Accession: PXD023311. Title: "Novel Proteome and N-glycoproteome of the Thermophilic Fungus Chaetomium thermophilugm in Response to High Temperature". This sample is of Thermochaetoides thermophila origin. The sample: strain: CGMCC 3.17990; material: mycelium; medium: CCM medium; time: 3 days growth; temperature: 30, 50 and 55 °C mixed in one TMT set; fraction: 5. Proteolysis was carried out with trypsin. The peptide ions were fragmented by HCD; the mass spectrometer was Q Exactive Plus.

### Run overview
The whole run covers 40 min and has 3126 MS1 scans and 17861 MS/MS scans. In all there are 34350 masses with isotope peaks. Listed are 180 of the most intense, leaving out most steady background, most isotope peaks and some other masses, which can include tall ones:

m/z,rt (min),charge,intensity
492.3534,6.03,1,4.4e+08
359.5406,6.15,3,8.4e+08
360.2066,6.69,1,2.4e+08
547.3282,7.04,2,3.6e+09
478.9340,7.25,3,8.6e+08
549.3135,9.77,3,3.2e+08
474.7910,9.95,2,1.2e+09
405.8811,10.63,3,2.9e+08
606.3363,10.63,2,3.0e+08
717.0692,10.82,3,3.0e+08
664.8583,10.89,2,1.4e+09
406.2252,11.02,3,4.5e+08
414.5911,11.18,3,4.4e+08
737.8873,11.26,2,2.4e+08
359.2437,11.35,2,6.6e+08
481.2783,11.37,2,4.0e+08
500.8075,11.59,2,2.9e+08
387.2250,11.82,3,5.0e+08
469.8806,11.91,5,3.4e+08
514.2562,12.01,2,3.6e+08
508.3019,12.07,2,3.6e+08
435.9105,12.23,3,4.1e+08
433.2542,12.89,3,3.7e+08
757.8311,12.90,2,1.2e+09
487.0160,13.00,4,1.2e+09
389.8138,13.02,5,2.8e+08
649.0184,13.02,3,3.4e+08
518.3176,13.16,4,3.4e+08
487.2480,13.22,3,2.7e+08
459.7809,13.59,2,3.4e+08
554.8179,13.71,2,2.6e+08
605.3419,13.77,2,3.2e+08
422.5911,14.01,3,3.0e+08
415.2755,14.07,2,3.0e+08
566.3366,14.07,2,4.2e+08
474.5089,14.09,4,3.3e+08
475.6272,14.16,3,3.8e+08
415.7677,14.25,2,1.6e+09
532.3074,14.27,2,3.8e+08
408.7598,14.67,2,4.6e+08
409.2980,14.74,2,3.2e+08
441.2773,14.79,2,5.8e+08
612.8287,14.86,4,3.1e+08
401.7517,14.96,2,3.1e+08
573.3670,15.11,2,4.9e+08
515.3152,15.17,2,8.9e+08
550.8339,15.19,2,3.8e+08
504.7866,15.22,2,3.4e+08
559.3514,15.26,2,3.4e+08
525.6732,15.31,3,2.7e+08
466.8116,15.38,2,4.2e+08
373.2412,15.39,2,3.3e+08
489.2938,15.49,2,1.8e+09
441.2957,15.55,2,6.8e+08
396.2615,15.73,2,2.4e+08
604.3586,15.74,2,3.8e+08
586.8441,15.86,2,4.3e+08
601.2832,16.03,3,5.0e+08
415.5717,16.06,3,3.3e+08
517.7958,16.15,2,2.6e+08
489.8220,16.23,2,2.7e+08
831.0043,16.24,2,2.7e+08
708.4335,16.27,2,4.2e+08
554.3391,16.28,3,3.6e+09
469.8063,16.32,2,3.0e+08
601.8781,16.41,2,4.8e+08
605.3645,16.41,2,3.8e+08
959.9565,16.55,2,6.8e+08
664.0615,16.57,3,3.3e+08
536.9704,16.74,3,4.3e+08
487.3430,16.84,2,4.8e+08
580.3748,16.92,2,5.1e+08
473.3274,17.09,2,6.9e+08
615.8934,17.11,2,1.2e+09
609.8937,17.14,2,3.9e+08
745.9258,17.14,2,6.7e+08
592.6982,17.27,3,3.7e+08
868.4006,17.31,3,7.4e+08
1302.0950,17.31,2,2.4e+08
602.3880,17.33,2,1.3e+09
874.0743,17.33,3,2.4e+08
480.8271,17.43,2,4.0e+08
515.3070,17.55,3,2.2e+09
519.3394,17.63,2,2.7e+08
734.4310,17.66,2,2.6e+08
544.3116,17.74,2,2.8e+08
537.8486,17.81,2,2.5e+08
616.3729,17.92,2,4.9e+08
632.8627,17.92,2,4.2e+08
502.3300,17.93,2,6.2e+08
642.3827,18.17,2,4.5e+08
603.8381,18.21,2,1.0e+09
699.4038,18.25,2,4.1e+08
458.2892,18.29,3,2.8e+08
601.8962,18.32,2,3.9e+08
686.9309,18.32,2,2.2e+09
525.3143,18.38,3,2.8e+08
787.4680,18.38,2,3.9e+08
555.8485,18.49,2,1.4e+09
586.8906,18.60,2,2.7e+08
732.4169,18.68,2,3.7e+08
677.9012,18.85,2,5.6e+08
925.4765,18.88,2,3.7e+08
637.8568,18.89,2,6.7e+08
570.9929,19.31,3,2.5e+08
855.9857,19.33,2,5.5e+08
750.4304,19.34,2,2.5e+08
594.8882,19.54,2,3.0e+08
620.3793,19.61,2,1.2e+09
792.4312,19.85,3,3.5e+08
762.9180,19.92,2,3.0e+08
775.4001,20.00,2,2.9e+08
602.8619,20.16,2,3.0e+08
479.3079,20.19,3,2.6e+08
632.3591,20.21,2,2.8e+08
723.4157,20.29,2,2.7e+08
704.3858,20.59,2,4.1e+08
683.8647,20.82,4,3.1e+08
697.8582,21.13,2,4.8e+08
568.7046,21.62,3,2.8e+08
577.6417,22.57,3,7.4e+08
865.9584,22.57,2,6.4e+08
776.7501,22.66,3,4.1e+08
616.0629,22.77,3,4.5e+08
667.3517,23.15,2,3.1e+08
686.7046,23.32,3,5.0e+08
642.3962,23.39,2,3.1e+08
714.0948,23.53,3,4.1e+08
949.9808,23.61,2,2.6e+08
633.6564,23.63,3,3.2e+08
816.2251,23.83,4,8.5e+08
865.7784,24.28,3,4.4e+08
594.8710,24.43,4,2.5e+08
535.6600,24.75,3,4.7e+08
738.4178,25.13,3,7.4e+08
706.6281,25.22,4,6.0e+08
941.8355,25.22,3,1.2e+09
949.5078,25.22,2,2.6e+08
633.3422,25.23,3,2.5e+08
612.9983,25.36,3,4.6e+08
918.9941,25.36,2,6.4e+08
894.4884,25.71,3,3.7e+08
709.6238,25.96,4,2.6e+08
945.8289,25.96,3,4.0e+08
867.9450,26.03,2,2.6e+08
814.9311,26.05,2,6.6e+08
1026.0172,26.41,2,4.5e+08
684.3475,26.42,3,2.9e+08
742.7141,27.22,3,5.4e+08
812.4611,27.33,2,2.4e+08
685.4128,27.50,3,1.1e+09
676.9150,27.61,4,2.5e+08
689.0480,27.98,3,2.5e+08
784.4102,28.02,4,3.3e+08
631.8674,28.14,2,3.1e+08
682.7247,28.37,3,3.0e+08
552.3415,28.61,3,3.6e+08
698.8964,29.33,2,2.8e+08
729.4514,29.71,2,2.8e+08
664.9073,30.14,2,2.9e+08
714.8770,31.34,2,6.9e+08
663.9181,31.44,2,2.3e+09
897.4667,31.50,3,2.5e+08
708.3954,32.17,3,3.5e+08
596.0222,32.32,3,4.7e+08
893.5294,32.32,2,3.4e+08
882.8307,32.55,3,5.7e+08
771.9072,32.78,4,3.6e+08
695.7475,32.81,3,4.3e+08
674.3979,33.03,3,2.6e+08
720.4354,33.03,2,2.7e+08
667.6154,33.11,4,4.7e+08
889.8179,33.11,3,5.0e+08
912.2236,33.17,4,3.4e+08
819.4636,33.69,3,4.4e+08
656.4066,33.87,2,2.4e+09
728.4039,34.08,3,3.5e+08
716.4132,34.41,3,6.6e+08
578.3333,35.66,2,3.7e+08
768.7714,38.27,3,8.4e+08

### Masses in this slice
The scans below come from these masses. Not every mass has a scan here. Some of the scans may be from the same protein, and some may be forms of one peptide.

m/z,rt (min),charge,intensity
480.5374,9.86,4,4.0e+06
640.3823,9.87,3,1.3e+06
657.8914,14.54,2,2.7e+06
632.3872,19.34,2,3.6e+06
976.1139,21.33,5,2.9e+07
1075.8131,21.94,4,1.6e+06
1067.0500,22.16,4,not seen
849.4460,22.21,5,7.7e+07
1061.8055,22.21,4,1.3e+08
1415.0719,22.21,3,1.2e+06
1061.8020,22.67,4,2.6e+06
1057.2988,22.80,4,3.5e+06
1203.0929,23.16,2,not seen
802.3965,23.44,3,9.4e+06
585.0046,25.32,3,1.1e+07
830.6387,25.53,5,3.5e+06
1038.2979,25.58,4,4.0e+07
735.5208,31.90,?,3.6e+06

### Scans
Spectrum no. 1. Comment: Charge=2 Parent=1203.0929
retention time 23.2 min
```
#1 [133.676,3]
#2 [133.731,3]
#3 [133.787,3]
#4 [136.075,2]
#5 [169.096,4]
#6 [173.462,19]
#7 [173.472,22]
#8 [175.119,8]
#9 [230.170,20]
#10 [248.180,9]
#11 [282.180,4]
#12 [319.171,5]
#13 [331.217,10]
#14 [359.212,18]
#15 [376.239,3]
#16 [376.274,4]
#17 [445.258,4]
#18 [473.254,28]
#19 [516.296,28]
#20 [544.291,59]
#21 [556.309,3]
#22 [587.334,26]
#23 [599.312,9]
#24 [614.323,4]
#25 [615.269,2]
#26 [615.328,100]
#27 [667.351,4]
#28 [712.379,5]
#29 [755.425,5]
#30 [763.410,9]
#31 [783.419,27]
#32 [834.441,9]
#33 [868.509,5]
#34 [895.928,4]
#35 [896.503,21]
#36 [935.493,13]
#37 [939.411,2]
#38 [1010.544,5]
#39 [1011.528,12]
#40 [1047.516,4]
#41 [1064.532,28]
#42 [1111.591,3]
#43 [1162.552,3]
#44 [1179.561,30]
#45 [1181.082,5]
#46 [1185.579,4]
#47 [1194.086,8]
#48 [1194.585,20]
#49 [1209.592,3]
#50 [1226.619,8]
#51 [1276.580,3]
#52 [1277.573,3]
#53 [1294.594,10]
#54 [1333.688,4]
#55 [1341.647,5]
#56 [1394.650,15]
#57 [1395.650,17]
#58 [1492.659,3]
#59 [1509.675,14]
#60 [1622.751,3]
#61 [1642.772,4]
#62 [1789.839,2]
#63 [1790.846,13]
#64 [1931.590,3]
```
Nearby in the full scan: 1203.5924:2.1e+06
Interpreted peaks: 615.328 b4 | 544.291 b3 | 1179.561 y11 | 516.296 a3 | 1064.532 y10 | 473.254 b2 | 783.419 b6 | 587.334 a4 | 896.503 b7 | 1194.585 precursor-NH3^2 | 230.170 whole tag | 359.212 b1 | 1509.675 y14 | 935.493 y9 | 1790.846 y17 | 331.217 a1 | 1294.594 y12 | 599.312 y6-NH3 | 763.410 y7 | 834.441 y8 | 175.119 y1 | 1194.086 precursor-H2O^2 | 1226.619 b10 | 755.425 a6 | 319.171 y3 | 1341.647 b11 | 1010.544 b8 | 712.379 b5 | 868.509 a7 | 169.096 internal AP | 445.258 a2 | 1047.516 y10-NH3 | 1642.772 b14 | 282.180 internal PAI | 895.928 y17^2 | 1277.573 y12-NH3 | 1111.591 b9 | 1492.659 y14-NH3 | 1276.580 y12-H2O | 1209.592 b10-NH3 | 1622.751 y15 | 1789.839 b15
Best match: (+229.16)-ENAAPAINTN(+0.98)DETAFPSLGSR (very high)
Protein: Hyaluronan/mRNA-binding protein domain-containing protein (CTHT_0022330, G0S428, Chaetomium thermophilum)

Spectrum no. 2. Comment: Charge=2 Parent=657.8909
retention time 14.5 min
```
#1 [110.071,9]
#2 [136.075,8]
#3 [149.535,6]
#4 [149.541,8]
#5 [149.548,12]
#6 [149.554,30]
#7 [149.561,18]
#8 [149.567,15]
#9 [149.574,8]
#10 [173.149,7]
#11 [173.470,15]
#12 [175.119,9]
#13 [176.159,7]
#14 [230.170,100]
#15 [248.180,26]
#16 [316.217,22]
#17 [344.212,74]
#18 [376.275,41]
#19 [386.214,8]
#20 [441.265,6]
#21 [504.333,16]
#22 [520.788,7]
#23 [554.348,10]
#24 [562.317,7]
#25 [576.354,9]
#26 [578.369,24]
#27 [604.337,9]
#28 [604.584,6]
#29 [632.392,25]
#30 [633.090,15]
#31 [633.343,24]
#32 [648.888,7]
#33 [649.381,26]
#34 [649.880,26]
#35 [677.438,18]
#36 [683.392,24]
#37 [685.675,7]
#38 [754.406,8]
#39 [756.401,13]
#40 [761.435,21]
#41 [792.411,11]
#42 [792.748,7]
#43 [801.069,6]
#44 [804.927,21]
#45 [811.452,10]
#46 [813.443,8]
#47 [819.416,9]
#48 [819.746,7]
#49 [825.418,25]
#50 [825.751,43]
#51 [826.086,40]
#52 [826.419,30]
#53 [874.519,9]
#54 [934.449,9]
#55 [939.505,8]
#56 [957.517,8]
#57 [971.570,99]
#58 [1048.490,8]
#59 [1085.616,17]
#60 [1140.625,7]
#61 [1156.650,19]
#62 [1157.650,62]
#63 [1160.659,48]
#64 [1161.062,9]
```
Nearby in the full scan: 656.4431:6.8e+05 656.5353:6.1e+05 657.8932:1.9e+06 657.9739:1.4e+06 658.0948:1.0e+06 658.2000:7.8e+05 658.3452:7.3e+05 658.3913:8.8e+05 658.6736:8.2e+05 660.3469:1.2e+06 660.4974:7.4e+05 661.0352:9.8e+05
Interpreted peaks: 230.170 whole tag | 971.570 y6 | 344.212 b1 | 376.275 y1 | 649.880 precursor-NH3^2+i | 649.381 precursor-NH3^2 | 632.392 y3 | 683.392 b4 | 316.217 a1 | 761.435 y4 | 504.333 y2 | 811.452 b5 | 554.348 b3 | 874.519 y5 | 939.505 b6 | 648.888 precursor-H2O^2 | 441.265 b2
Best match: (+229.16)-NPLEQQK(+229.16) (very high)
Protein: ARID domain-containing protein (CTHT_0020070, G0S385, Chaetomium thermophilum)

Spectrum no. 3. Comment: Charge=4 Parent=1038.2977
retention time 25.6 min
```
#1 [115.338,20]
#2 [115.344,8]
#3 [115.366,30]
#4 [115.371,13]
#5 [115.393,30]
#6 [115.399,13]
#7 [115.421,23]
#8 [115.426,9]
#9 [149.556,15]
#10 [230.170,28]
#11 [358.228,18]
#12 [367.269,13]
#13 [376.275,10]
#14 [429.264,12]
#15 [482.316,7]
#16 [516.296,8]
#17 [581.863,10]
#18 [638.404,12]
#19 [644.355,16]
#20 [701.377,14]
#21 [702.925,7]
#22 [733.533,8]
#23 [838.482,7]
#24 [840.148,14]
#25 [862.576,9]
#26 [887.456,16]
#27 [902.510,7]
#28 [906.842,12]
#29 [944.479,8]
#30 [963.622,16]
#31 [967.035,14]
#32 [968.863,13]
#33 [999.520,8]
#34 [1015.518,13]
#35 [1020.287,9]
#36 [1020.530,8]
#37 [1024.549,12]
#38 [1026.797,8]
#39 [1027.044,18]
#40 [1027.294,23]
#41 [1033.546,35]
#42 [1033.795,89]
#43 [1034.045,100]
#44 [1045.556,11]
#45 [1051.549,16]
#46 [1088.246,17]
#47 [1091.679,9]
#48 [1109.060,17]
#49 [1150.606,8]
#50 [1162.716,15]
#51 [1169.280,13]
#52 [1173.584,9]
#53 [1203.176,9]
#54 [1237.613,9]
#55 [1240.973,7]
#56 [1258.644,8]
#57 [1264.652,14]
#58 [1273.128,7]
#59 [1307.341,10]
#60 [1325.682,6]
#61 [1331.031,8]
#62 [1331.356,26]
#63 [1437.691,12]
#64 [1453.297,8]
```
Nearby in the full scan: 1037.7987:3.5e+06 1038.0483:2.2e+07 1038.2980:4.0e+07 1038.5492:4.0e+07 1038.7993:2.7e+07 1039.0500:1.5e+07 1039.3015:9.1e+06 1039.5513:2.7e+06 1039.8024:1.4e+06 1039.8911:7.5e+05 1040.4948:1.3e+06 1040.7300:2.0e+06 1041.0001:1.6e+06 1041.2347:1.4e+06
Interpreted peaks: 1034.045 precursor-NH3^4+i | 1033.795 precursor-NH3^4 | 1033.546 precursor-H2O^4 | 230.170 whole tag | 358.228 b1 | 1109.060 b17^2 | 1088.246 y24^3 | 644.355 b4 | 887.456 b6 | 1051.549 b16^2 | 963.622 y4 | 1162.716 y6 | 840.148 y16^3 | 1264.652 y29^3 | 967.035 y13^2 | 701.377 b5 | 968.863 y20^3 | 1015.518 b8 | 1169.280 y26^3 | 367.269 y2^2 | 429.264 b2 | 1024.549 y14^2 | 906.842 y18^3 | 638.404 y7^2 | 1437.691 b23^2 | 1045.556 y22^3 | 376.275 y1 | 581.863 y6^2 | 862.576 y3 | 1173.584 b18^2 | 1203.176 y15^2 | 1237.613 b19^2 | 1091.679 y5 | 944.479 b7 | 733.533 y2 | 516.296 b3 | 1258.644 b29^3 | 482.316 y4^2 | 1273.128 b20^2 | 702.925 y8^2 | 838.482 y11^2 | 902.510 y12^2 | 1240.973 y28^3
Best match: (+229.16)-QASQGWGATEGEAELK(+229.16)DEQAAEEIAQTEK(+229.16)K(+229.16) isolated at M+1 (very high)
Protein: Hyaluronan/mRNA-binding protein domain-containing protein (CTHT_0022330, G0S428, Chaetomium thermophilum)

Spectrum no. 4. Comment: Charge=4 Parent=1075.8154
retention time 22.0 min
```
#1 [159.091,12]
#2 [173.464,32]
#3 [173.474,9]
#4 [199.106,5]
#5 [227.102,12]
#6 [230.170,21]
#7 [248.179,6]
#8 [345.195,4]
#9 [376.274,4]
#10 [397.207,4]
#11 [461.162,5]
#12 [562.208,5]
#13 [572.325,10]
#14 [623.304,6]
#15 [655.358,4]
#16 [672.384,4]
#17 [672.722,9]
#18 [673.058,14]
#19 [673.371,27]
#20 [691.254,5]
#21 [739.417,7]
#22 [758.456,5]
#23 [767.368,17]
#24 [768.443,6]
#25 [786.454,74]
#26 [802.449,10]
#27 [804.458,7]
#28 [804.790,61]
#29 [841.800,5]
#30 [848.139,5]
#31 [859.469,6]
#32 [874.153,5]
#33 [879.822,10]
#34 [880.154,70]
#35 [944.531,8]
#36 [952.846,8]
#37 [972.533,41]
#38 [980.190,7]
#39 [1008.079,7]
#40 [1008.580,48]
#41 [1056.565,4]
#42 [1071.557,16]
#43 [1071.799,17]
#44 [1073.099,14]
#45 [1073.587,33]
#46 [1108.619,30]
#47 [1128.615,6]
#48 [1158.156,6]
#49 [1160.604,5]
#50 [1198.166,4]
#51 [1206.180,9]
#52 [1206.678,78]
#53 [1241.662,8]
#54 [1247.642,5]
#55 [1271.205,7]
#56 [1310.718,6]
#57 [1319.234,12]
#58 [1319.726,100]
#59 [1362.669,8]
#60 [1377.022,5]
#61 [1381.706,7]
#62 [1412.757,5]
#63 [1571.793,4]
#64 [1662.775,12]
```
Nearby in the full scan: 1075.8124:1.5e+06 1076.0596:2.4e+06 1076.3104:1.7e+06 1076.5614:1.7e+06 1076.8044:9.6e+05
Interpreted peaks: 1319.726 y17^2 | 1206.678 y15^2 | 786.454 b5 | 880.154 y17^3 | 804.790 y15^3 | 1008.580 y11^2 | 972.533 b6 | 1073.587 b7 | 1108.619 y13^2 | 673.371 b4 | 230.170 whole tag | 1071.799 precursor-NH3^4+i | 1071.557 precursor-NH3^4 | 1073.099 y12^2 | 673.058 y11^3+i | 227.102 internal EP | 1662.775 b13 | 159.091 immonium W | 802.449 y5 | 572.325 b3 | 672.722 y11^3 | 944.531 a6 | 1362.669 b10 | 1271.205 y16^2 | 980.190 y20^3 | 739.417 y13^3 | 1158.156 y14^2 | 1310.718 y17-H2O^2 | 623.304 internal PEPVAE | 768.443 b5-H2O | 1412.757 y19^2 | 758.456 a5 | 199.106 internal EP-CO | 1247.642 b9 | 1160.604 b8 | 376.274 y1 | 397.207 internal EPVA | 1198.166 y15-NH3^2 | 655.358 b4-H2O | 345.195 b1
Best match: (+229.16)-DNLTLWTSSDNGEPEPVAEPSK(+229.16)E(+57.02)EK(+229.16)PAEEK(+229.16) (very low) / (+229.16)-DNLTLWTSSDNGEPEPVAEPSK(+229.16)EE(+57.02)K(+229.16)PAEEK(+229.16) (very low) / (+229.16)-DNLTLWTSSDNGEPEPVAEPSK(+229.16)EEK(+229.16)PAE(+57.02)EK(+229.16) (very low) / (+229.16)-DNLTLWTSSDNGEPEPVAEPSK(+229.16)EEK(+229.16)PAEE(+57.02)K(+229.16) (very low)
Protein: 14-3-3 domain-containing protein (CTHT_0054160, G0SBN0, Chaetomium thermophilum), if the peptide is right

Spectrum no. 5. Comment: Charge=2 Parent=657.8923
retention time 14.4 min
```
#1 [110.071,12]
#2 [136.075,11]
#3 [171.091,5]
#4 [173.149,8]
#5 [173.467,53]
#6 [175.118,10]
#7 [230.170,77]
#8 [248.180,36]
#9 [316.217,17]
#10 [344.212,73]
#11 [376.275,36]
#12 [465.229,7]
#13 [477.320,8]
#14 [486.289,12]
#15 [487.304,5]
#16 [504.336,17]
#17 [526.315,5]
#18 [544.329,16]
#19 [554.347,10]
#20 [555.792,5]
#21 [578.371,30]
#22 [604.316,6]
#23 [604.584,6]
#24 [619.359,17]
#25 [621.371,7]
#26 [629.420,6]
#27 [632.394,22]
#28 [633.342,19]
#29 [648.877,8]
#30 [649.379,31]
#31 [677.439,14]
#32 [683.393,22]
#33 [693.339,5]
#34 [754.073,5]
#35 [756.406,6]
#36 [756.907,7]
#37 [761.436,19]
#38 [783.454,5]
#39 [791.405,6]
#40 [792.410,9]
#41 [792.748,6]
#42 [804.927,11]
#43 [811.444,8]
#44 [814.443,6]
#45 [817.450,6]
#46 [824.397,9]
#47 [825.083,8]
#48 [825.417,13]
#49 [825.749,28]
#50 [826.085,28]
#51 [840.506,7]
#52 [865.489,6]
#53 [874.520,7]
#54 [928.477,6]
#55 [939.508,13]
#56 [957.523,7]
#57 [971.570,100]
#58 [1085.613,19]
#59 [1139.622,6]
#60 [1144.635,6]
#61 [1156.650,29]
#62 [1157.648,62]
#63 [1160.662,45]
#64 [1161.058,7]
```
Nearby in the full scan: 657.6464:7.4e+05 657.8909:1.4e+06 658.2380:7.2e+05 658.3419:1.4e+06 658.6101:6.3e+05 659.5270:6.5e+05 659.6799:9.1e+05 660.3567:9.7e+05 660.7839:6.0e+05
Same precursor as scan 2 and at about the same time. Shared peaks include scan 2's b5, b6, y1, y2, y3, y4, y5 and y6.
Interpreted peaks: 971.570 y6 | 230.170 whole tag | 344.212 b1 | 376.275 y1 | 649.379 precursor-NH3^2 | 632.394 y3 | 683.393 b4 | 761.436 y4 | 316.217 a1 | 504.336 y2 | 939.508 b6 | 486.289 y6^2 | 554.347 b3 | 648.877 precursor-H2O^2 | 811.444 b5 | 874.520 y5 | 783.454 a5 | 487.304 y2-NH3
Best match: (+229.16)-NPLEQQK(+229.16) (very high)
Protein: ARID domain-containing protein (CTHT_0020070, G0S385, Chaetomium thermophilum)

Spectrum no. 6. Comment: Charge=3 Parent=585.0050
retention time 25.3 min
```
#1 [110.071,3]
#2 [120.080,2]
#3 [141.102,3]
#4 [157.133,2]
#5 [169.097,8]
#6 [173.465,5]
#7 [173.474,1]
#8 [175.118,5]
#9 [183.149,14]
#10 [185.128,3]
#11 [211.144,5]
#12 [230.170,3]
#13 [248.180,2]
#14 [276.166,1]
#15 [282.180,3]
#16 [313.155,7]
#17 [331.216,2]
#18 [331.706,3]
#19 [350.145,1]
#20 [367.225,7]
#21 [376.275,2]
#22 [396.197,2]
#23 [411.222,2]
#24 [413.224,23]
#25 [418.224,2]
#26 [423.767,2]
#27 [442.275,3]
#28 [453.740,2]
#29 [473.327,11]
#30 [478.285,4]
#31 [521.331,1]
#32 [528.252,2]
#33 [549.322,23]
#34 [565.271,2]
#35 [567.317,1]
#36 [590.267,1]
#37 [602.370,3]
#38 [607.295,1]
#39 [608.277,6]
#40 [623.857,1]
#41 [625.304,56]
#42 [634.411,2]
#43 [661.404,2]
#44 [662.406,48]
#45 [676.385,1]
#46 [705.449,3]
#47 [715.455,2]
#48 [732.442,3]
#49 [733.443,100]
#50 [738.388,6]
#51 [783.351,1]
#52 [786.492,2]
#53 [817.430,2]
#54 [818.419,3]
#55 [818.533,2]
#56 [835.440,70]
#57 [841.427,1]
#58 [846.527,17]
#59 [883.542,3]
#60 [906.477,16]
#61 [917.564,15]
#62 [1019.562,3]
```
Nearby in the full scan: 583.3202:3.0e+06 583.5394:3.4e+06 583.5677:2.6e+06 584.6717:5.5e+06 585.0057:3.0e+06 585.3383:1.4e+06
Interpreted peaks: 733.443 b5 | 835.440 y7 | 625.304 y5 | 662.406 b4 | 549.322 b3 | 413.224 y3 | 846.527 b6 | 906.477 y8 | 917.564 b7 | 183.149 internal PI-CO | 169.097 internal AP | 313.155 y5^2 | 738.388 y6 | 608.277 y5-NH3 | 211.144 internal PI | 175.118 y1 | 478.285 b2 | 230.170 whole tag | 818.419 y7-NH3 | 705.449 a5 | 1019.562 y9 | 141.102 internal AP-CO | 282.180 internal IAP | 185.128 internal AL | 110.071 immonium H | 634.411 a4 | 528.252 y4 | 817.430 y7-H2O | 418.224 y7^2 | 331.216 b1 | 396.197 y3-NH3 | 818.533 a6 | 120.080 immonium F | 453.740 y8^2 | 157.133 internal AL-CO | 607.295 y5-H2O | 276.166 y2 | 350.145 internal PDH | 521.331 a3
Best match: (+229.16)-TFALAIAPIPDHTR isolated at M+1 (very high)
Protein: ARID domain-containing protein (CTHT_0020070, G0S385, Chaetomium thermophilum)

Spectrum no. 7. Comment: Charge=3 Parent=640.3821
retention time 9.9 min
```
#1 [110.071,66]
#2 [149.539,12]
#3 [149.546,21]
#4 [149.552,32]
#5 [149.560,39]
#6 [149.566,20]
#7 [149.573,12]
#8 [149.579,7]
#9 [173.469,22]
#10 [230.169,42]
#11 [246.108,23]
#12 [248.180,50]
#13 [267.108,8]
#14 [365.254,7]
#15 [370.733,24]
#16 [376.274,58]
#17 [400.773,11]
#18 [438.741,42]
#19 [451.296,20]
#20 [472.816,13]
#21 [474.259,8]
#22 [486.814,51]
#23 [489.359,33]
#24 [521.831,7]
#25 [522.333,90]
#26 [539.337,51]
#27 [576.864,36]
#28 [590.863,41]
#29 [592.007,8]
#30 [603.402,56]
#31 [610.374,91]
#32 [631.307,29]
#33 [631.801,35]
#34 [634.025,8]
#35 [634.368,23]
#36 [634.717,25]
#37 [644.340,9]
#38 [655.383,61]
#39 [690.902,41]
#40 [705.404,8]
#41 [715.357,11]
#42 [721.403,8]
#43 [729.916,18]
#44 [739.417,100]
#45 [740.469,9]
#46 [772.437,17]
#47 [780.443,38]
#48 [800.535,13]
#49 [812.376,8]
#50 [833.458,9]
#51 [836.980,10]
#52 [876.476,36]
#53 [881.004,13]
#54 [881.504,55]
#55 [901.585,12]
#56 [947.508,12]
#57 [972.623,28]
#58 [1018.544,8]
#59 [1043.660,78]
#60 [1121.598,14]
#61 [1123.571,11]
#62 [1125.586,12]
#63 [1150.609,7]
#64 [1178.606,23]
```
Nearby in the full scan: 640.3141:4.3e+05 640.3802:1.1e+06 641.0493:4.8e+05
Interpreted peaks: 739.417 y4 | 610.374 y3 | 522.333 b7^2 | 1043.660 b7 | 110.071 immonium H | 655.383 b9^2 | 376.274 y1 | 486.814 b6^2 | 539.337 y2 | 230.169 whole tag | 438.741 y5^2 | 590.863 b8^2 | 690.902 b10^2 | 876.476 y5 | 972.623 b6 | 451.296 b5^2 | 772.437 b11^2 | 800.535 b4 | 901.585 b5 | 947.508 y6 | 400.773 b4^2 | 267.108 internal HE | 1018.544 y7 | 474.259 y6^2 | 721.403 y4-H2O | 365.254 b3^2
Best match: (+229.16)-K(+229.16)AAATAAHEAYK(+229.16) (very high)
Protein: 14-3-3 domain-containing protein (CTHT_0054160, G0SBN0, Chaetomium thermophilum)

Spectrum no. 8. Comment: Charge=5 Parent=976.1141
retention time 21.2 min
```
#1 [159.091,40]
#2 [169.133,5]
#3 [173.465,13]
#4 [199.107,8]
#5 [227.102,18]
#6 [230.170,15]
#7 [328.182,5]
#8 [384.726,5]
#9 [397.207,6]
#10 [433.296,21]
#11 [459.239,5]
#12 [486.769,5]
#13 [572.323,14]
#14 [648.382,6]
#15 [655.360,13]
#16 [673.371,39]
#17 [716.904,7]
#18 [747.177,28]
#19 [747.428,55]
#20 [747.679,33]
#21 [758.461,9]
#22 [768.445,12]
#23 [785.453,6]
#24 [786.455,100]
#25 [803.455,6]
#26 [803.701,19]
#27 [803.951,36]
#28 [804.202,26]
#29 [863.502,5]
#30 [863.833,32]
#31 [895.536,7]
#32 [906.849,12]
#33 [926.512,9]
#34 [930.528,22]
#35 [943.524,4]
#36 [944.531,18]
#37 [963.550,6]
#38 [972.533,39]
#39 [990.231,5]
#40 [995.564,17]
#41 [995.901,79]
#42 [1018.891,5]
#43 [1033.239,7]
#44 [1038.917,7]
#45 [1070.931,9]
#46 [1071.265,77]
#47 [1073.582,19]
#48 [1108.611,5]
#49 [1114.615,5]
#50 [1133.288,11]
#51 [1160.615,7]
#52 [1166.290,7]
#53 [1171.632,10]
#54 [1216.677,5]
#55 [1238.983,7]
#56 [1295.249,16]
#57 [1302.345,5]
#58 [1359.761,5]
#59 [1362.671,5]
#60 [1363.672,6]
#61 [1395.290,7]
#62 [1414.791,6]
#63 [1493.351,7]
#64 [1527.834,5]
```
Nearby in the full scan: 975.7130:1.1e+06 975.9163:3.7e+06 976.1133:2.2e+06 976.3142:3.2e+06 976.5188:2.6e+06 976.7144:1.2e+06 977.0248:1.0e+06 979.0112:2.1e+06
Interpreted peaks: 786.455 b5 | 995.901 y19^3 | 1071.265 y21^3 | 159.091 immonium W | 673.371 b4 | 972.533 b6 | 863.833 y15^3 | 930.528 y17^3 | 433.296 y2 | 1073.582 b7 | 227.102 internal EP | 1295.249 y15^2 | 230.170 whole tag | 572.323 b3 | 655.360 b4-H2O | 768.445 b5-H2O | 906.849 y16^3 | 1133.288 y23^3 | 1171.632 y24^3 | 758.461 a5 | 199.107 internal EP-CO | 1493.351 y19^2 | 1160.615 b8 | 1238.983 y26^3 | 716.904 y9^2 | 895.536 y10^2 | 1038.917 y20^3 | 1395.290 y17^2 | 397.207 internal EPVA | 963.550 y18^3 | 1414.791 y9-H2O | 1363.672 b10+i | 1362.671 b10 | 459.239 b2 | 1359.761 y16^2
Best match: (+229.16)-DNLTLWTSSDN(+0.98)GEPEPVAEPSK(+229.16)EEK(+229.16)PAEEK(+229.16)TDGK(+229.16) isolated at M+2 (moderate) / (+229.16)-DNLTLWTSSDNGEPEPVAEPSK(+229.16)EEK(+229.16)PAEEK(+229.16)TDGK(+229.16) isolated at M+3 (very low)
Protein: 14-3-3 domain-containing protein (CTHT_0054160, G0SBN0, Chaetomium thermophilum)

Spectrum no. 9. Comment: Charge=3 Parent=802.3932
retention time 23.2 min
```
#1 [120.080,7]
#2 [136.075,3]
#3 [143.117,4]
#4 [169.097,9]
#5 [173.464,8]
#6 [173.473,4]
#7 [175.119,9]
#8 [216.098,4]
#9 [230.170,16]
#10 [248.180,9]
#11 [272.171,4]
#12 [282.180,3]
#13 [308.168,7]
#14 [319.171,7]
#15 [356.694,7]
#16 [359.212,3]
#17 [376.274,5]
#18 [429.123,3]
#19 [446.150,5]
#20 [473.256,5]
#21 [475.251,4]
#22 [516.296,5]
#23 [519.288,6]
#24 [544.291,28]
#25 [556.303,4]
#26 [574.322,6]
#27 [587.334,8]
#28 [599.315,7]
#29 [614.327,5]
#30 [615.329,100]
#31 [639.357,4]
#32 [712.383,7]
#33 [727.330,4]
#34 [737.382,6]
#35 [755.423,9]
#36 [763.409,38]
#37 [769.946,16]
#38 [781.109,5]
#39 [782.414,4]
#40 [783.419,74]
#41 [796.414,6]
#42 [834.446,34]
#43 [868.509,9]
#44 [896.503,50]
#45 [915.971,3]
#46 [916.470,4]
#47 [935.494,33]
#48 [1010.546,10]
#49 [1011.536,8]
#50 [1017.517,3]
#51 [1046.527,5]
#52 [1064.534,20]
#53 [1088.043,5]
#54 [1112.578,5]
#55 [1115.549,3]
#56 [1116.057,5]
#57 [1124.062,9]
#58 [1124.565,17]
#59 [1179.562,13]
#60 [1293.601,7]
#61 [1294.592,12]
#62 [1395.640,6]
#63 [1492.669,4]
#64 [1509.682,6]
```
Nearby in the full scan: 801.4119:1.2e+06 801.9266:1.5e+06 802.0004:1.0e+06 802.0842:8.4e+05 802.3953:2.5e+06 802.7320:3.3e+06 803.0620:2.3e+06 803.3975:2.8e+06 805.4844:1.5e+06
Same neutral mass as scan 1, at another charge and at about the same time. Shared peaks include scan 1's y3, y7, y8, y9, y10, y11, y12 and y14.
Interpreted peaks: 615.329 b4 | 783.419 b6 | 896.503 b7 | 763.409 y7 | 834.446 y8 | 935.494 y9 | 544.291 b3 | 1064.534 y10 | 230.170 whole tag | 1179.562 y11 | 1294.592 y12 | 1010.546 b8 | 755.423 a6 | 175.119 y1 | 169.097 internal AP | 868.509 a7 | 587.334 a4 | 319.171 y3 | 712.383 b5 | 599.315 y6-NH3 | 120.080 immonium F | 1509.682 y14 | 519.288 y5 | 1395.640 y13 | 516.296 a3 | 473.256 b2 | 1046.527 y10-H2O | 446.150 internal NTN(+0.98)D | 216.098 internal NT | 282.180 internal PAI | 359.212 b1
Best match: (+229.16)-ENAAPAINTN(+0.98)DETAFPSLGSR (high)
Protein: Hyaluronan/mRNA-binding protein domain-containing protein (CTHT_0022330, G0S428, Chaetomium thermophilum)

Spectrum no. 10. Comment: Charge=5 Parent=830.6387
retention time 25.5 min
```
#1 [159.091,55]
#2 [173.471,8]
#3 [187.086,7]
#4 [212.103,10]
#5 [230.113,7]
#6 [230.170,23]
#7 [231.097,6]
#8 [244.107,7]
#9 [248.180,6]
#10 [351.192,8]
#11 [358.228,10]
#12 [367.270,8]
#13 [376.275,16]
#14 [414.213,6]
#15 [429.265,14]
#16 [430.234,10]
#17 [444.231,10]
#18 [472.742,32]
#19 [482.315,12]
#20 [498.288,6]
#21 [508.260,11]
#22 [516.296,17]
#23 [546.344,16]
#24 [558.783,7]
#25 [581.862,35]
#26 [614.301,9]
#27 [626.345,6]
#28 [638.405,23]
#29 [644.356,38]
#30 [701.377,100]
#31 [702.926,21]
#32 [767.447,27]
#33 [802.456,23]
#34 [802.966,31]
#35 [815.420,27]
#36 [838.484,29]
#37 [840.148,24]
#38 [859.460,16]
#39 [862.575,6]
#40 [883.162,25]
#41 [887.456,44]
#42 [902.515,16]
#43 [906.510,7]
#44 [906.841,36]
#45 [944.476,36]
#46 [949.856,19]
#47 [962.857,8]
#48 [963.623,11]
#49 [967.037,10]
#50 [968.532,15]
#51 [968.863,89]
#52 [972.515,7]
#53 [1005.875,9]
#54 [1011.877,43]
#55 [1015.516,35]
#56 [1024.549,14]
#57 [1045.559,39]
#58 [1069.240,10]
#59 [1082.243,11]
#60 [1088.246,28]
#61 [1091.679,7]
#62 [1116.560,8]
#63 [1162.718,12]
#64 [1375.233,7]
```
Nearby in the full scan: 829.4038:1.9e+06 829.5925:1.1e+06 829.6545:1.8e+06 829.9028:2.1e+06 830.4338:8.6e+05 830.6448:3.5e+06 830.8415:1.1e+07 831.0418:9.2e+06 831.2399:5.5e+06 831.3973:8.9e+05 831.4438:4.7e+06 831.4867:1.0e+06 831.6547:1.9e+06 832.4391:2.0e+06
Interpreted peaks: 701.377 b5 | 968.863 y20^3 | 159.091 immonium W | 887.456 b6 | 1011.877 y21^3 | 1045.559 y22^3 | 644.356 b4 | 944.476 b7 | 906.841 y18^3 | 1015.516 b8 | 581.862 y6^2 | 802.966 y10^2 | 838.484 y11^2 | 1088.246 y24^3 | 767.447 y9^2 | 883.162 y17^3 | 840.148 y16^3 | 638.405 y7^2 | 802.456 y15^3 | 230.170 whole tag | 702.926 y8^2 | 949.856 y19^3 | 516.296 b3 | 859.460 a6 | 902.515 y12^2 | 376.275 y1 | 546.344 y5^2 | 429.265 b2 | 1024.549 y14^2 | 482.315 y4^2 | 1162.718 y6 | 963.623 y4 | 358.228 b1 | 967.037 y13^2 | 1069.240 y23^3 | 212.103 internal QT-H2O | 367.270 y2^2 | 1116.560 b9 | 1091.679 y5 | 244.107 internal GW | 230.113 internal QT | 862.575 y3 | 231.097 internal TE | 626.345 b4-H2O | 498.288 b3-H2O
Best match: (+229.16)-QASQGWGATEGEAELK(+229.16)DEQAAEEIAQTEK(+229.16)K(+229.16) (very high)
Protein: Hyaluronan/mRNA-binding protein domain-containing protein (CTHT_0022330, G0S428, Chaetomium thermophilum)

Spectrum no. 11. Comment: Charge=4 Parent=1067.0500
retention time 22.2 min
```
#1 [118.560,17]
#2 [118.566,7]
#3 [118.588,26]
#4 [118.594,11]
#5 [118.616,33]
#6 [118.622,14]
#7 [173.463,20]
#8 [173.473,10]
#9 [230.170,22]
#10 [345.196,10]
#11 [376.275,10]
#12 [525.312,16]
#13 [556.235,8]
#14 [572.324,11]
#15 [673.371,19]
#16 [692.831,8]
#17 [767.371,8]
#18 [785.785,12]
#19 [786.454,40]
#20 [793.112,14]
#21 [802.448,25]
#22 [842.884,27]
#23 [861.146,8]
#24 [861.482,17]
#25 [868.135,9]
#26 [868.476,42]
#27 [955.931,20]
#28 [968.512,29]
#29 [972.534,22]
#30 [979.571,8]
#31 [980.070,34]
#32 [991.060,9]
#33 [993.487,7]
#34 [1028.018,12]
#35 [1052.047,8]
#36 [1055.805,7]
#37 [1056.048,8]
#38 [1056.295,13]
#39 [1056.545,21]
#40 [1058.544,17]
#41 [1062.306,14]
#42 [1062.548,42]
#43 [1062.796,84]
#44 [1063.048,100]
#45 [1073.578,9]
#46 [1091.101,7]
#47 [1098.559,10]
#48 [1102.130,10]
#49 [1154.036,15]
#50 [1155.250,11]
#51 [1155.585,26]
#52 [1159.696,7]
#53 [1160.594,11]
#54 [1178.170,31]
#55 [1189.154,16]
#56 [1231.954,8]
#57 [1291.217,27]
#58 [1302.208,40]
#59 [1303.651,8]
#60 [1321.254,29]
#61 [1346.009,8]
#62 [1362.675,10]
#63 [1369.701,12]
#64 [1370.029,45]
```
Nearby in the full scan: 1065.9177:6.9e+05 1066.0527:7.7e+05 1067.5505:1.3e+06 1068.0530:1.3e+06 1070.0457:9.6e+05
Interpreted peaks: 1063.048 precursor-NH3^4+i | 1062.796 precursor-NH3^4 | 868.476 y17^3 | 1062.548 precursor-H2O^4 | 786.454 b5 | 1302.208 y17^2 | 980.070 y11^2 | 1178.170 y15^2 | 968.512 y20^3 | 1155.585 b25^3+i | 802.448 y5 | 230.170 whole tag | 972.534 b6 | 1056.545 b7-NH3 | 673.371 b4 | 785.785 y15^3 | 1155.250 b25^3 | 572.324 b3 | 1098.559 y24^3 | 376.275 y1 | 345.196 b1 | 1362.675 b10 | 1073.578 b7 | 1231.954 y27^3 | 1159.696 y6
Best match: (+229.16)-DNLTLWTSSDNGEPEPVAEPSK(+229.16)EEK(+229.16)PAEEK(+229.16) with a sodium ion in place of a proton (+21.982 Da); the site is not settled (low)
Protein: 14-3-3 domain-containing protein (CTHT_0054160, G0SBN0, Chaetomium thermophilum), if the peptide is right

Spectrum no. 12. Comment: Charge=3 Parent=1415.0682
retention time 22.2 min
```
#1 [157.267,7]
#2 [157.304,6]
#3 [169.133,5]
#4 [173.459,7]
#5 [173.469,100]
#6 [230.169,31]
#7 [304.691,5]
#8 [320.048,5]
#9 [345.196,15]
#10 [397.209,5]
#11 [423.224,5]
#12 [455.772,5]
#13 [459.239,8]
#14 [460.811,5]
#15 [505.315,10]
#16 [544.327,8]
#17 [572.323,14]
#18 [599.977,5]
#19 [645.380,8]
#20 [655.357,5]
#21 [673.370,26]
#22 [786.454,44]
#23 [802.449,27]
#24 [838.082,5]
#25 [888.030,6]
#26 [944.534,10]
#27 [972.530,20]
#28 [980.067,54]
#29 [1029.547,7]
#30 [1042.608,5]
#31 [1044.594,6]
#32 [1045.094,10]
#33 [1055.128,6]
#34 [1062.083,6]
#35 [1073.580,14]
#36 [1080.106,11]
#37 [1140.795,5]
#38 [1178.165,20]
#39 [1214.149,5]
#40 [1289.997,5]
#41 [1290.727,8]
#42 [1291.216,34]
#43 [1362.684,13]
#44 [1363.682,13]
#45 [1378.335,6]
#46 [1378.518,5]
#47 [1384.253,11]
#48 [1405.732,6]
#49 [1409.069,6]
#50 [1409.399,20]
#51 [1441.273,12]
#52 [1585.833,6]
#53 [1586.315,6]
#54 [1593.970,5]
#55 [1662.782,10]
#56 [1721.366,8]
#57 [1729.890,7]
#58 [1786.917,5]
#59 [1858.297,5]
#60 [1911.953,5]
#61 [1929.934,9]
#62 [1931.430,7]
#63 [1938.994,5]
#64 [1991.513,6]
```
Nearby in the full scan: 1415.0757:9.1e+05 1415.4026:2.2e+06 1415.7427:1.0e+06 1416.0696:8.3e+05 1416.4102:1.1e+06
Interpreted peaks: 980.067 y11^2 | 786.454 b5 | 1291.216 y17^2 | 230.169 whole tag | 802.449 y5 | 673.370 b4 | 1178.165 y15^2 | 1409.399 precursor-NH3^3 | 972.530 b6 | 345.196 b1 | 572.323 b3 | 1073.580 b7 | 1363.682 b10+i | 1362.684 b10 | 1441.273 y20^2 | 1080.106 y13^2 | 1384.253 y19^2 | 944.534 a6 | 505.315 y2 | 1045.094 y12^2+i | 1662.782 b13 | 544.327 a3 | 459.239 b2 | 1721.366 b25^2 | 645.380 a4 | 1409.069 precursor-H2O^3 | 888.030 y9^2 | 1585.833 y23^2 | 1044.594 y12^2 | 423.224 internal PEPV | 397.209 internal EPVA | 655.357 b4-H2O
Best match: (+229.16)-DNLTLWTSSDNGEPEPVAEPSK(+229.16)EEK(+229.16)PAEEK(+229.16) (very high)
Protein: 14-3-3 domain-containing protein (CTHT_0054160, G0SBN0, Chaetomium thermophilum)

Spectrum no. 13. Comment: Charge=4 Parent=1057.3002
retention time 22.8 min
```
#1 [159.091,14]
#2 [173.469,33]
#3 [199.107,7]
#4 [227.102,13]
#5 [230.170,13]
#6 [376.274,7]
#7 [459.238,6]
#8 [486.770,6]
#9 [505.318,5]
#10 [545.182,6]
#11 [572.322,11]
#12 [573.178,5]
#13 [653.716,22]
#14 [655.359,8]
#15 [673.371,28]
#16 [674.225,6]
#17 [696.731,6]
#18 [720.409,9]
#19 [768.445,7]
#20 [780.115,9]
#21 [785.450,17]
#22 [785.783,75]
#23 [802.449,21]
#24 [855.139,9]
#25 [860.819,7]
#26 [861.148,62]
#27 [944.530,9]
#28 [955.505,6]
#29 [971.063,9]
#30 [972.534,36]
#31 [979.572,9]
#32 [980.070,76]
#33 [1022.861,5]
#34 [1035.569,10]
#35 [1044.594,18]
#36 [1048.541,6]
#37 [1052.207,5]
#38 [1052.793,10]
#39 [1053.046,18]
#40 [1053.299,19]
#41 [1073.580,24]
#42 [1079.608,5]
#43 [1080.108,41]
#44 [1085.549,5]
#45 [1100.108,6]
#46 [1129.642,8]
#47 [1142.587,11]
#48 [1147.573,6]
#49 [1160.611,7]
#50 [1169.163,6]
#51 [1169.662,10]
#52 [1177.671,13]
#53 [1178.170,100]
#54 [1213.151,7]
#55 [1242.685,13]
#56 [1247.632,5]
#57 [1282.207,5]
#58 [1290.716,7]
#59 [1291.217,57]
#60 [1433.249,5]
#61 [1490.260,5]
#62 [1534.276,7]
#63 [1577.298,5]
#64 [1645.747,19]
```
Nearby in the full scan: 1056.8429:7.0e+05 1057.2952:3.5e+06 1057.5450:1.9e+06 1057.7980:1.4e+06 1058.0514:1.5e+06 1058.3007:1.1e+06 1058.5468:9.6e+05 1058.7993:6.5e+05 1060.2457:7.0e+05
Against scan 12, the neutral mass is about 17.01 Da lighter. Shared peaks include scan 12's b7, y2, y5, y11^2, y12^2, y13^2, y15^2 and y17^2. Moved by the same mass, divided by the ion's charge: that scan's b13 to 1645.747, y23^2 to 1577.298.
Interpreted peaks: 1178.170 y15^2 | 980.070 y11^2 | 785.783 y15^3 | 861.148 y17^3 | 1291.217 y17^2 | 1080.108 y13^2 | 972.534 b6 | 673.371 b4 | 1073.580 b7 | 653.716 y11^3 | 802.449 y5 | 1053.299 precursor-NH3^4+i | 1645.747 b13 | 1044.594 y12^2 | 1053.046 precursor-NH3^4 | 159.091 immonium W | 1242.685 y16^2 | 227.102 internal EP | 230.170 whole tag | 572.322 b3 | 1052.793 precursor-H2O^4 | 1169.662 y15-NH3^2 | 720.409 y13^3 | 971.063 y11-H2O^2 | 1129.642 y14^2 | 655.359 b4-H2O | 768.445 b5-H2O | 1160.611 b8 | 199.107 internal EP-CO | 376.274 y1 | 459.238 b2 | 1169.163 y15-H2O^2 | 1147.573 y25^3 | 955.505 y20^3 | 696.731 y12^3 | 1282.207 y17-H2O^2 | 1085.549 y24^3 | 1577.298 y23^2 | 1490.260 y21^2 | 505.318 y2 | 1022.861 y22^3
Best match: (+229.16)-DNLTLWTSSDN(-17.03)GEPEPVAEPSK(+229.16)EEK(+229.16)PAEEK(+229.16) (moderate)
Protein: 14-3-3 domain-containing protein (CTHT_0054160, G0SBN0, Chaetomium thermophilum), if the peptide is right

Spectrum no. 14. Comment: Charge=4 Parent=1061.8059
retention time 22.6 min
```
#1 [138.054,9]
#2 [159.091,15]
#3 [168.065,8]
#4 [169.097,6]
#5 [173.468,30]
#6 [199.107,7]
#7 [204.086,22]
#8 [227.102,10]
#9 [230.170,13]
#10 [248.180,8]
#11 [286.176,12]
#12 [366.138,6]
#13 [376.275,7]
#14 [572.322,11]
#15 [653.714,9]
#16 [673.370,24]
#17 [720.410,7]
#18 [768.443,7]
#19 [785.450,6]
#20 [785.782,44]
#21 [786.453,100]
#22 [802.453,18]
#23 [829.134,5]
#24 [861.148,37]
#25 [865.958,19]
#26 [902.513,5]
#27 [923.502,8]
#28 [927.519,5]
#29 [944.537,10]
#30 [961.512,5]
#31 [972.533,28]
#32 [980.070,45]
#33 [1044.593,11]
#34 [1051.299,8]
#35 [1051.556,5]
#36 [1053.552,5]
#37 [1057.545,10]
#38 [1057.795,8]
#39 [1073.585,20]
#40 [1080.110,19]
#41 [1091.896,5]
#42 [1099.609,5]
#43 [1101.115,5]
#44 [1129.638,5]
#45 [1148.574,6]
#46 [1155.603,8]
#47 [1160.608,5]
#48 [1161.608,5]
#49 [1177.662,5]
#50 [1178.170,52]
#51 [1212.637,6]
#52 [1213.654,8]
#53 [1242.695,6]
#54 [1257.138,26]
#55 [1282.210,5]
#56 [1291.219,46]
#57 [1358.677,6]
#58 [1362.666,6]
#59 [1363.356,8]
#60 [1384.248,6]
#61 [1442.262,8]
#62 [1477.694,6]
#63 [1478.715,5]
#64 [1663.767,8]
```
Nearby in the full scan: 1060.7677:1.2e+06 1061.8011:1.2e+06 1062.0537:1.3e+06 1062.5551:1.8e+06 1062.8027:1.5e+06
Against scan 12, this peptide measures about 1.01 Da heavier. The peaks in common include scan 12's b10, y5, y11^2, y12^2, y13^2, y15^2, y17^2 and y19^2. Shifted by that mass: that scan's b13 to 1663.767.
Interpreted peaks: 786.453 b5 | 1178.170 y15^2 | 1291.219 y17^2 | 980.070 y11^2 | 785.782 y15^3 | 861.148 y17^3 | 972.533 b6 | 673.370 b4 | 1073.585 b7 | 1080.110 y13^2 | 802.453 y5 | 159.091 immonium W | 230.170 whole tag | 572.322 b3 | 1044.593 y12^2 | 1057.545 precursor-NH3^4 | 227.102 internal EP | 944.537 a6 | 653.714 y11^3 | 1663.767 b13 | 1057.795 precursor-NH3^4+i | 376.275 y1 | 199.107 internal EP-CO | 720.410 y13^3 | 768.443 b5-H2O | 1384.248 y19^2 | 1362.666 b10 | 169.097 internal PA | 1477.694 b11 | 1242.695 y16^2 | 1161.608 b8+i | 1129.638 y14^2 | 1160.608 b8 | 961.512 y20^3 | 1282.210 y17-H2O^2 | 1478.715 b23^2
Best match: (+229.16)-DNLTLWTSSDN(+0.98)GEPEPVAEPSK(+229.16)EEK(+229.16)PAEEK(+229.16) (moderate) / (+229.16)-DNLTLWTSSDNGEPEPVAEPSK(+229.16)EEK(+229.16)PAEEK(+229.16) isolated at M+1 (very low)
Protein: 14-3-3 domain-containing protein (CTHT_0054160, G0SBN0, Chaetomium thermophilum)

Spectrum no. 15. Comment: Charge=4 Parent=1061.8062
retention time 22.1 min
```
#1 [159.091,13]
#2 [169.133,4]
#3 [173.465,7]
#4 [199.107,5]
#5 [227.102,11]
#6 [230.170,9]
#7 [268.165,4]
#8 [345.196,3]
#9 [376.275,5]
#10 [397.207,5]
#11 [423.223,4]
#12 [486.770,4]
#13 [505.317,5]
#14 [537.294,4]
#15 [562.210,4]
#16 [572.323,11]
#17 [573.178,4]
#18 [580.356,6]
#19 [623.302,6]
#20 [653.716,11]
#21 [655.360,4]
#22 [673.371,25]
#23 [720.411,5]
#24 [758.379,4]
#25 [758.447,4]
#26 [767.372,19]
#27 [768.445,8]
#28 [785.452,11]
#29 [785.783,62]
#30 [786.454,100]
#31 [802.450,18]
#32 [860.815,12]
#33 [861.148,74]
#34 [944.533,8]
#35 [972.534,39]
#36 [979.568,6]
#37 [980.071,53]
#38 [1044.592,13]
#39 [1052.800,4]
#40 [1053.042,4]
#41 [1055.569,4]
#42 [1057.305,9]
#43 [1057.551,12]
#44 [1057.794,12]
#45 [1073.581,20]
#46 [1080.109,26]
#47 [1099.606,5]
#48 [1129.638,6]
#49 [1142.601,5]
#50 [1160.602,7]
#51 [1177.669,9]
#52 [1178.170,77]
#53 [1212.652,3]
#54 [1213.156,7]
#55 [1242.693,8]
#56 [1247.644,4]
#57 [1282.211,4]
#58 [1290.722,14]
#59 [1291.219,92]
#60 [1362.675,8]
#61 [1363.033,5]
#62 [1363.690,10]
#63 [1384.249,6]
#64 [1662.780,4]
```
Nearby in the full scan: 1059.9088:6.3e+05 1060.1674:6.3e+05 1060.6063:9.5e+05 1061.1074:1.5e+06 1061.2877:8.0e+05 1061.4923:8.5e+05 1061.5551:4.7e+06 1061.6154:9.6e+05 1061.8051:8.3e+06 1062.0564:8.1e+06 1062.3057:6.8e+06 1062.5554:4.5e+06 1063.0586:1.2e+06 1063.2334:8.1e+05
Interpreted peaks: 786.454 b5 | 1291.219 y17^2 | 1178.170 y15^2 | 861.148 y17^3 | 785.783 y15^3 | 980.071 y11^2 | 972.534 b6 | 1080.109 y13^2 | 673.371 b4 | 1073.581 b7 | 802.450 y5 | 159.091 immonium W | 1044.592 y12^2 | 1057.551 y23^3 | 653.716 y11^3 | 227.102 internal EP | 572.323 b3 | 1363.690 b10+i | 1057.305 precursor-NH3^4 | 230.170 whole tag | 1362.675 b10 | 944.533 a6 | 768.445 b5-H2O | 1242.693 y16^2 | 1384.249 y19^2 | 623.302 internal PEPVAE | 580.356 y6^2 | 1129.638 y14^2 | 505.317 y2 | 376.275 y1 | 1142.601 b8-H2O | 720.411 y13^3 | 397.207 internal EPVA | 199.107 internal EP-CO | 655.360 b4-H2O | 1662.780 b13 | 423.223 internal PEPV | 1055.569 b7-H2O | 1247.644 b9 | 268.165 internal PVA | 1282.211 y17-H2O^2 | 345.196 b1
Best match: (+229.16)-DNLTLWTSSDNGEPEPVAEPSK(+229.16)EEK(+229.16)PAEEK(+229.16) isolated at M+1 (very high)
Protein: 14-3-3 domain-containing protein (CTHT_0054160, G0SBN0, Chaetomium thermophilum)

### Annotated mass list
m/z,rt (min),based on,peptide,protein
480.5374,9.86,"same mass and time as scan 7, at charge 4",(+229.16)-K(+229.16)AAATAAHEAYK(+229.16),14-3-3 domain-containing protein (G0SBN0)
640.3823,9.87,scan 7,(+229.16)-K(+229.16)AAATAAHEAYK(+229.16),14-3-3 domain-containing protein (G0SBN0)
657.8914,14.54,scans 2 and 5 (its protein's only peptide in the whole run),(+229.16)-NPLEQQK(+229.16),ARID domain-containing protein (G0S385) (rests on one peptide)
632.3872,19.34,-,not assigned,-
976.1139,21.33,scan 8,(+229.16)-DNLTLWTSSDN(+0.98)GEPEPVAEPSK(+229.16)EEK(+229.16)PAEEK(+229.16)TDGK(+229.16) isolated at M+2 (uncertain),14-3-3 domain-containing protein (G0SBN0)
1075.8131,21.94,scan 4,(+229.16)-DNLTLWTSSDNGEPEPVAEPSK(+229.16)E(+57.02)EK(+229.16)PAEEK(+229.16) (only a guess),"14-3-3 domain-containing protein (G0SBN0), if the peptide is right"
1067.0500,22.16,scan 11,"(+229.16)-DNLTLWTSSDNGEPEPVAEPSK(+229.16)EEK(+229.16)PAEEK(+229.16) plus a sodium ion in place of a proton (+21.982 Da), site not determined (only a guess)","14-3-3 domain-containing protein (G0SBN0), if the peptide is right"
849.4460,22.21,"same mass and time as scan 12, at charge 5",(+229.16)-DNLTLWTSSDNGEPEPVAEPSK(+229.16)EEK(+229.16)PAEEK(+229.16),14-3-3 domain-containing protein (G0SBN0)
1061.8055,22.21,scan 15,(+229.16)-DNLTLWTSSDNGEPEPVAEPSK(+229.16)EEK(+229.16)PAEEK(+229.16) isolated at M+1,14-3-3 domain-containing protein (G0SBN0)
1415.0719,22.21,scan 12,(+229.16)-DNLTLWTSSDNGEPEPVAEPSK(+229.16)EEK(+229.16)PAEEK(+229.16),14-3-3 domain-containing protein (G0SBN0)
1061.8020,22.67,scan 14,(+229.16)-DNLTLWTSSDN(+0.98)GEPEPVAEPSK(+229.16)EEK(+229.16)PAEEK(+229.16) (uncertain),14-3-3 domain-containing protein (G0SBN0)
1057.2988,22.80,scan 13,(+229.16)-DNLTLWTSSDN(-17.03)GEPEPVAEPSK(+229.16)EEK(+229.16)PAEEK(+229.16) (uncertain),"14-3-3 domain-containing protein (G0SBN0), if the peptide is right"
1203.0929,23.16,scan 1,(+229.16)-ENAAPAINTN(+0.98)DETAFPSLGSR,Hyaluronan/mRNA-binding protein domain-containing protein (G0S428)
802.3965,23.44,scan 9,(+229.16)-ENAAPAINTN(+0.98)DETAFPSLGSR,Hyaluronan/mRNA-binding protein domain-containing protein (G0S428)
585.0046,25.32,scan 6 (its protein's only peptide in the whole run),(+229.16)-TFALAIAPIPDHTR isolated at M+1,ARID domain-containing protein (G0S385) (rests on one peptide)
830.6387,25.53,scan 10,(+229.16)-QASQGWGATEGEAELK(+229.16)DEQAAEEIAQTEK(+229.16)K(+229.16),Hyaluronan/mRNA-binding protein domain-containing protein (G0S428)
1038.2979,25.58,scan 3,(+229.16)-QASQGWGATEGEAELK(+229.16)DEQAAEEIAQTEK(+229.16)K(+229.16) isolated at M+1,Hyaluronan/mRNA-binding protein domain-containing protein (G0S428)
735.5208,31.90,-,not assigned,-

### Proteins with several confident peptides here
- Scans 1, 3, 9 and 10: 2 peptides of Hyaluronan/mRNA-binding protein domain-containing protein (CTHT_0022330, G0S428, Chaetomium thermophilum). These scans cover residues 118-147 and 282-302 of its 302 residues.
- Scans 2, 5 and 6: 2 peptides of ARID domain-containing protein (CTHT_0020070, G0S385, Chaetomium thermophilum). These scans cover residues 419-425 and 1061-1074 of its 1240 residues.
- Scans 7, 8, 12, 14 and 15: 3 peptides of 14-3-3 domain-containing protein (CTHT_0054160, G0SBN0, Chaetomium thermophilum). These scans cover residues 143-154 and 227-260 of its 269 residues. Scans 4, 11 and 13 may belong here too.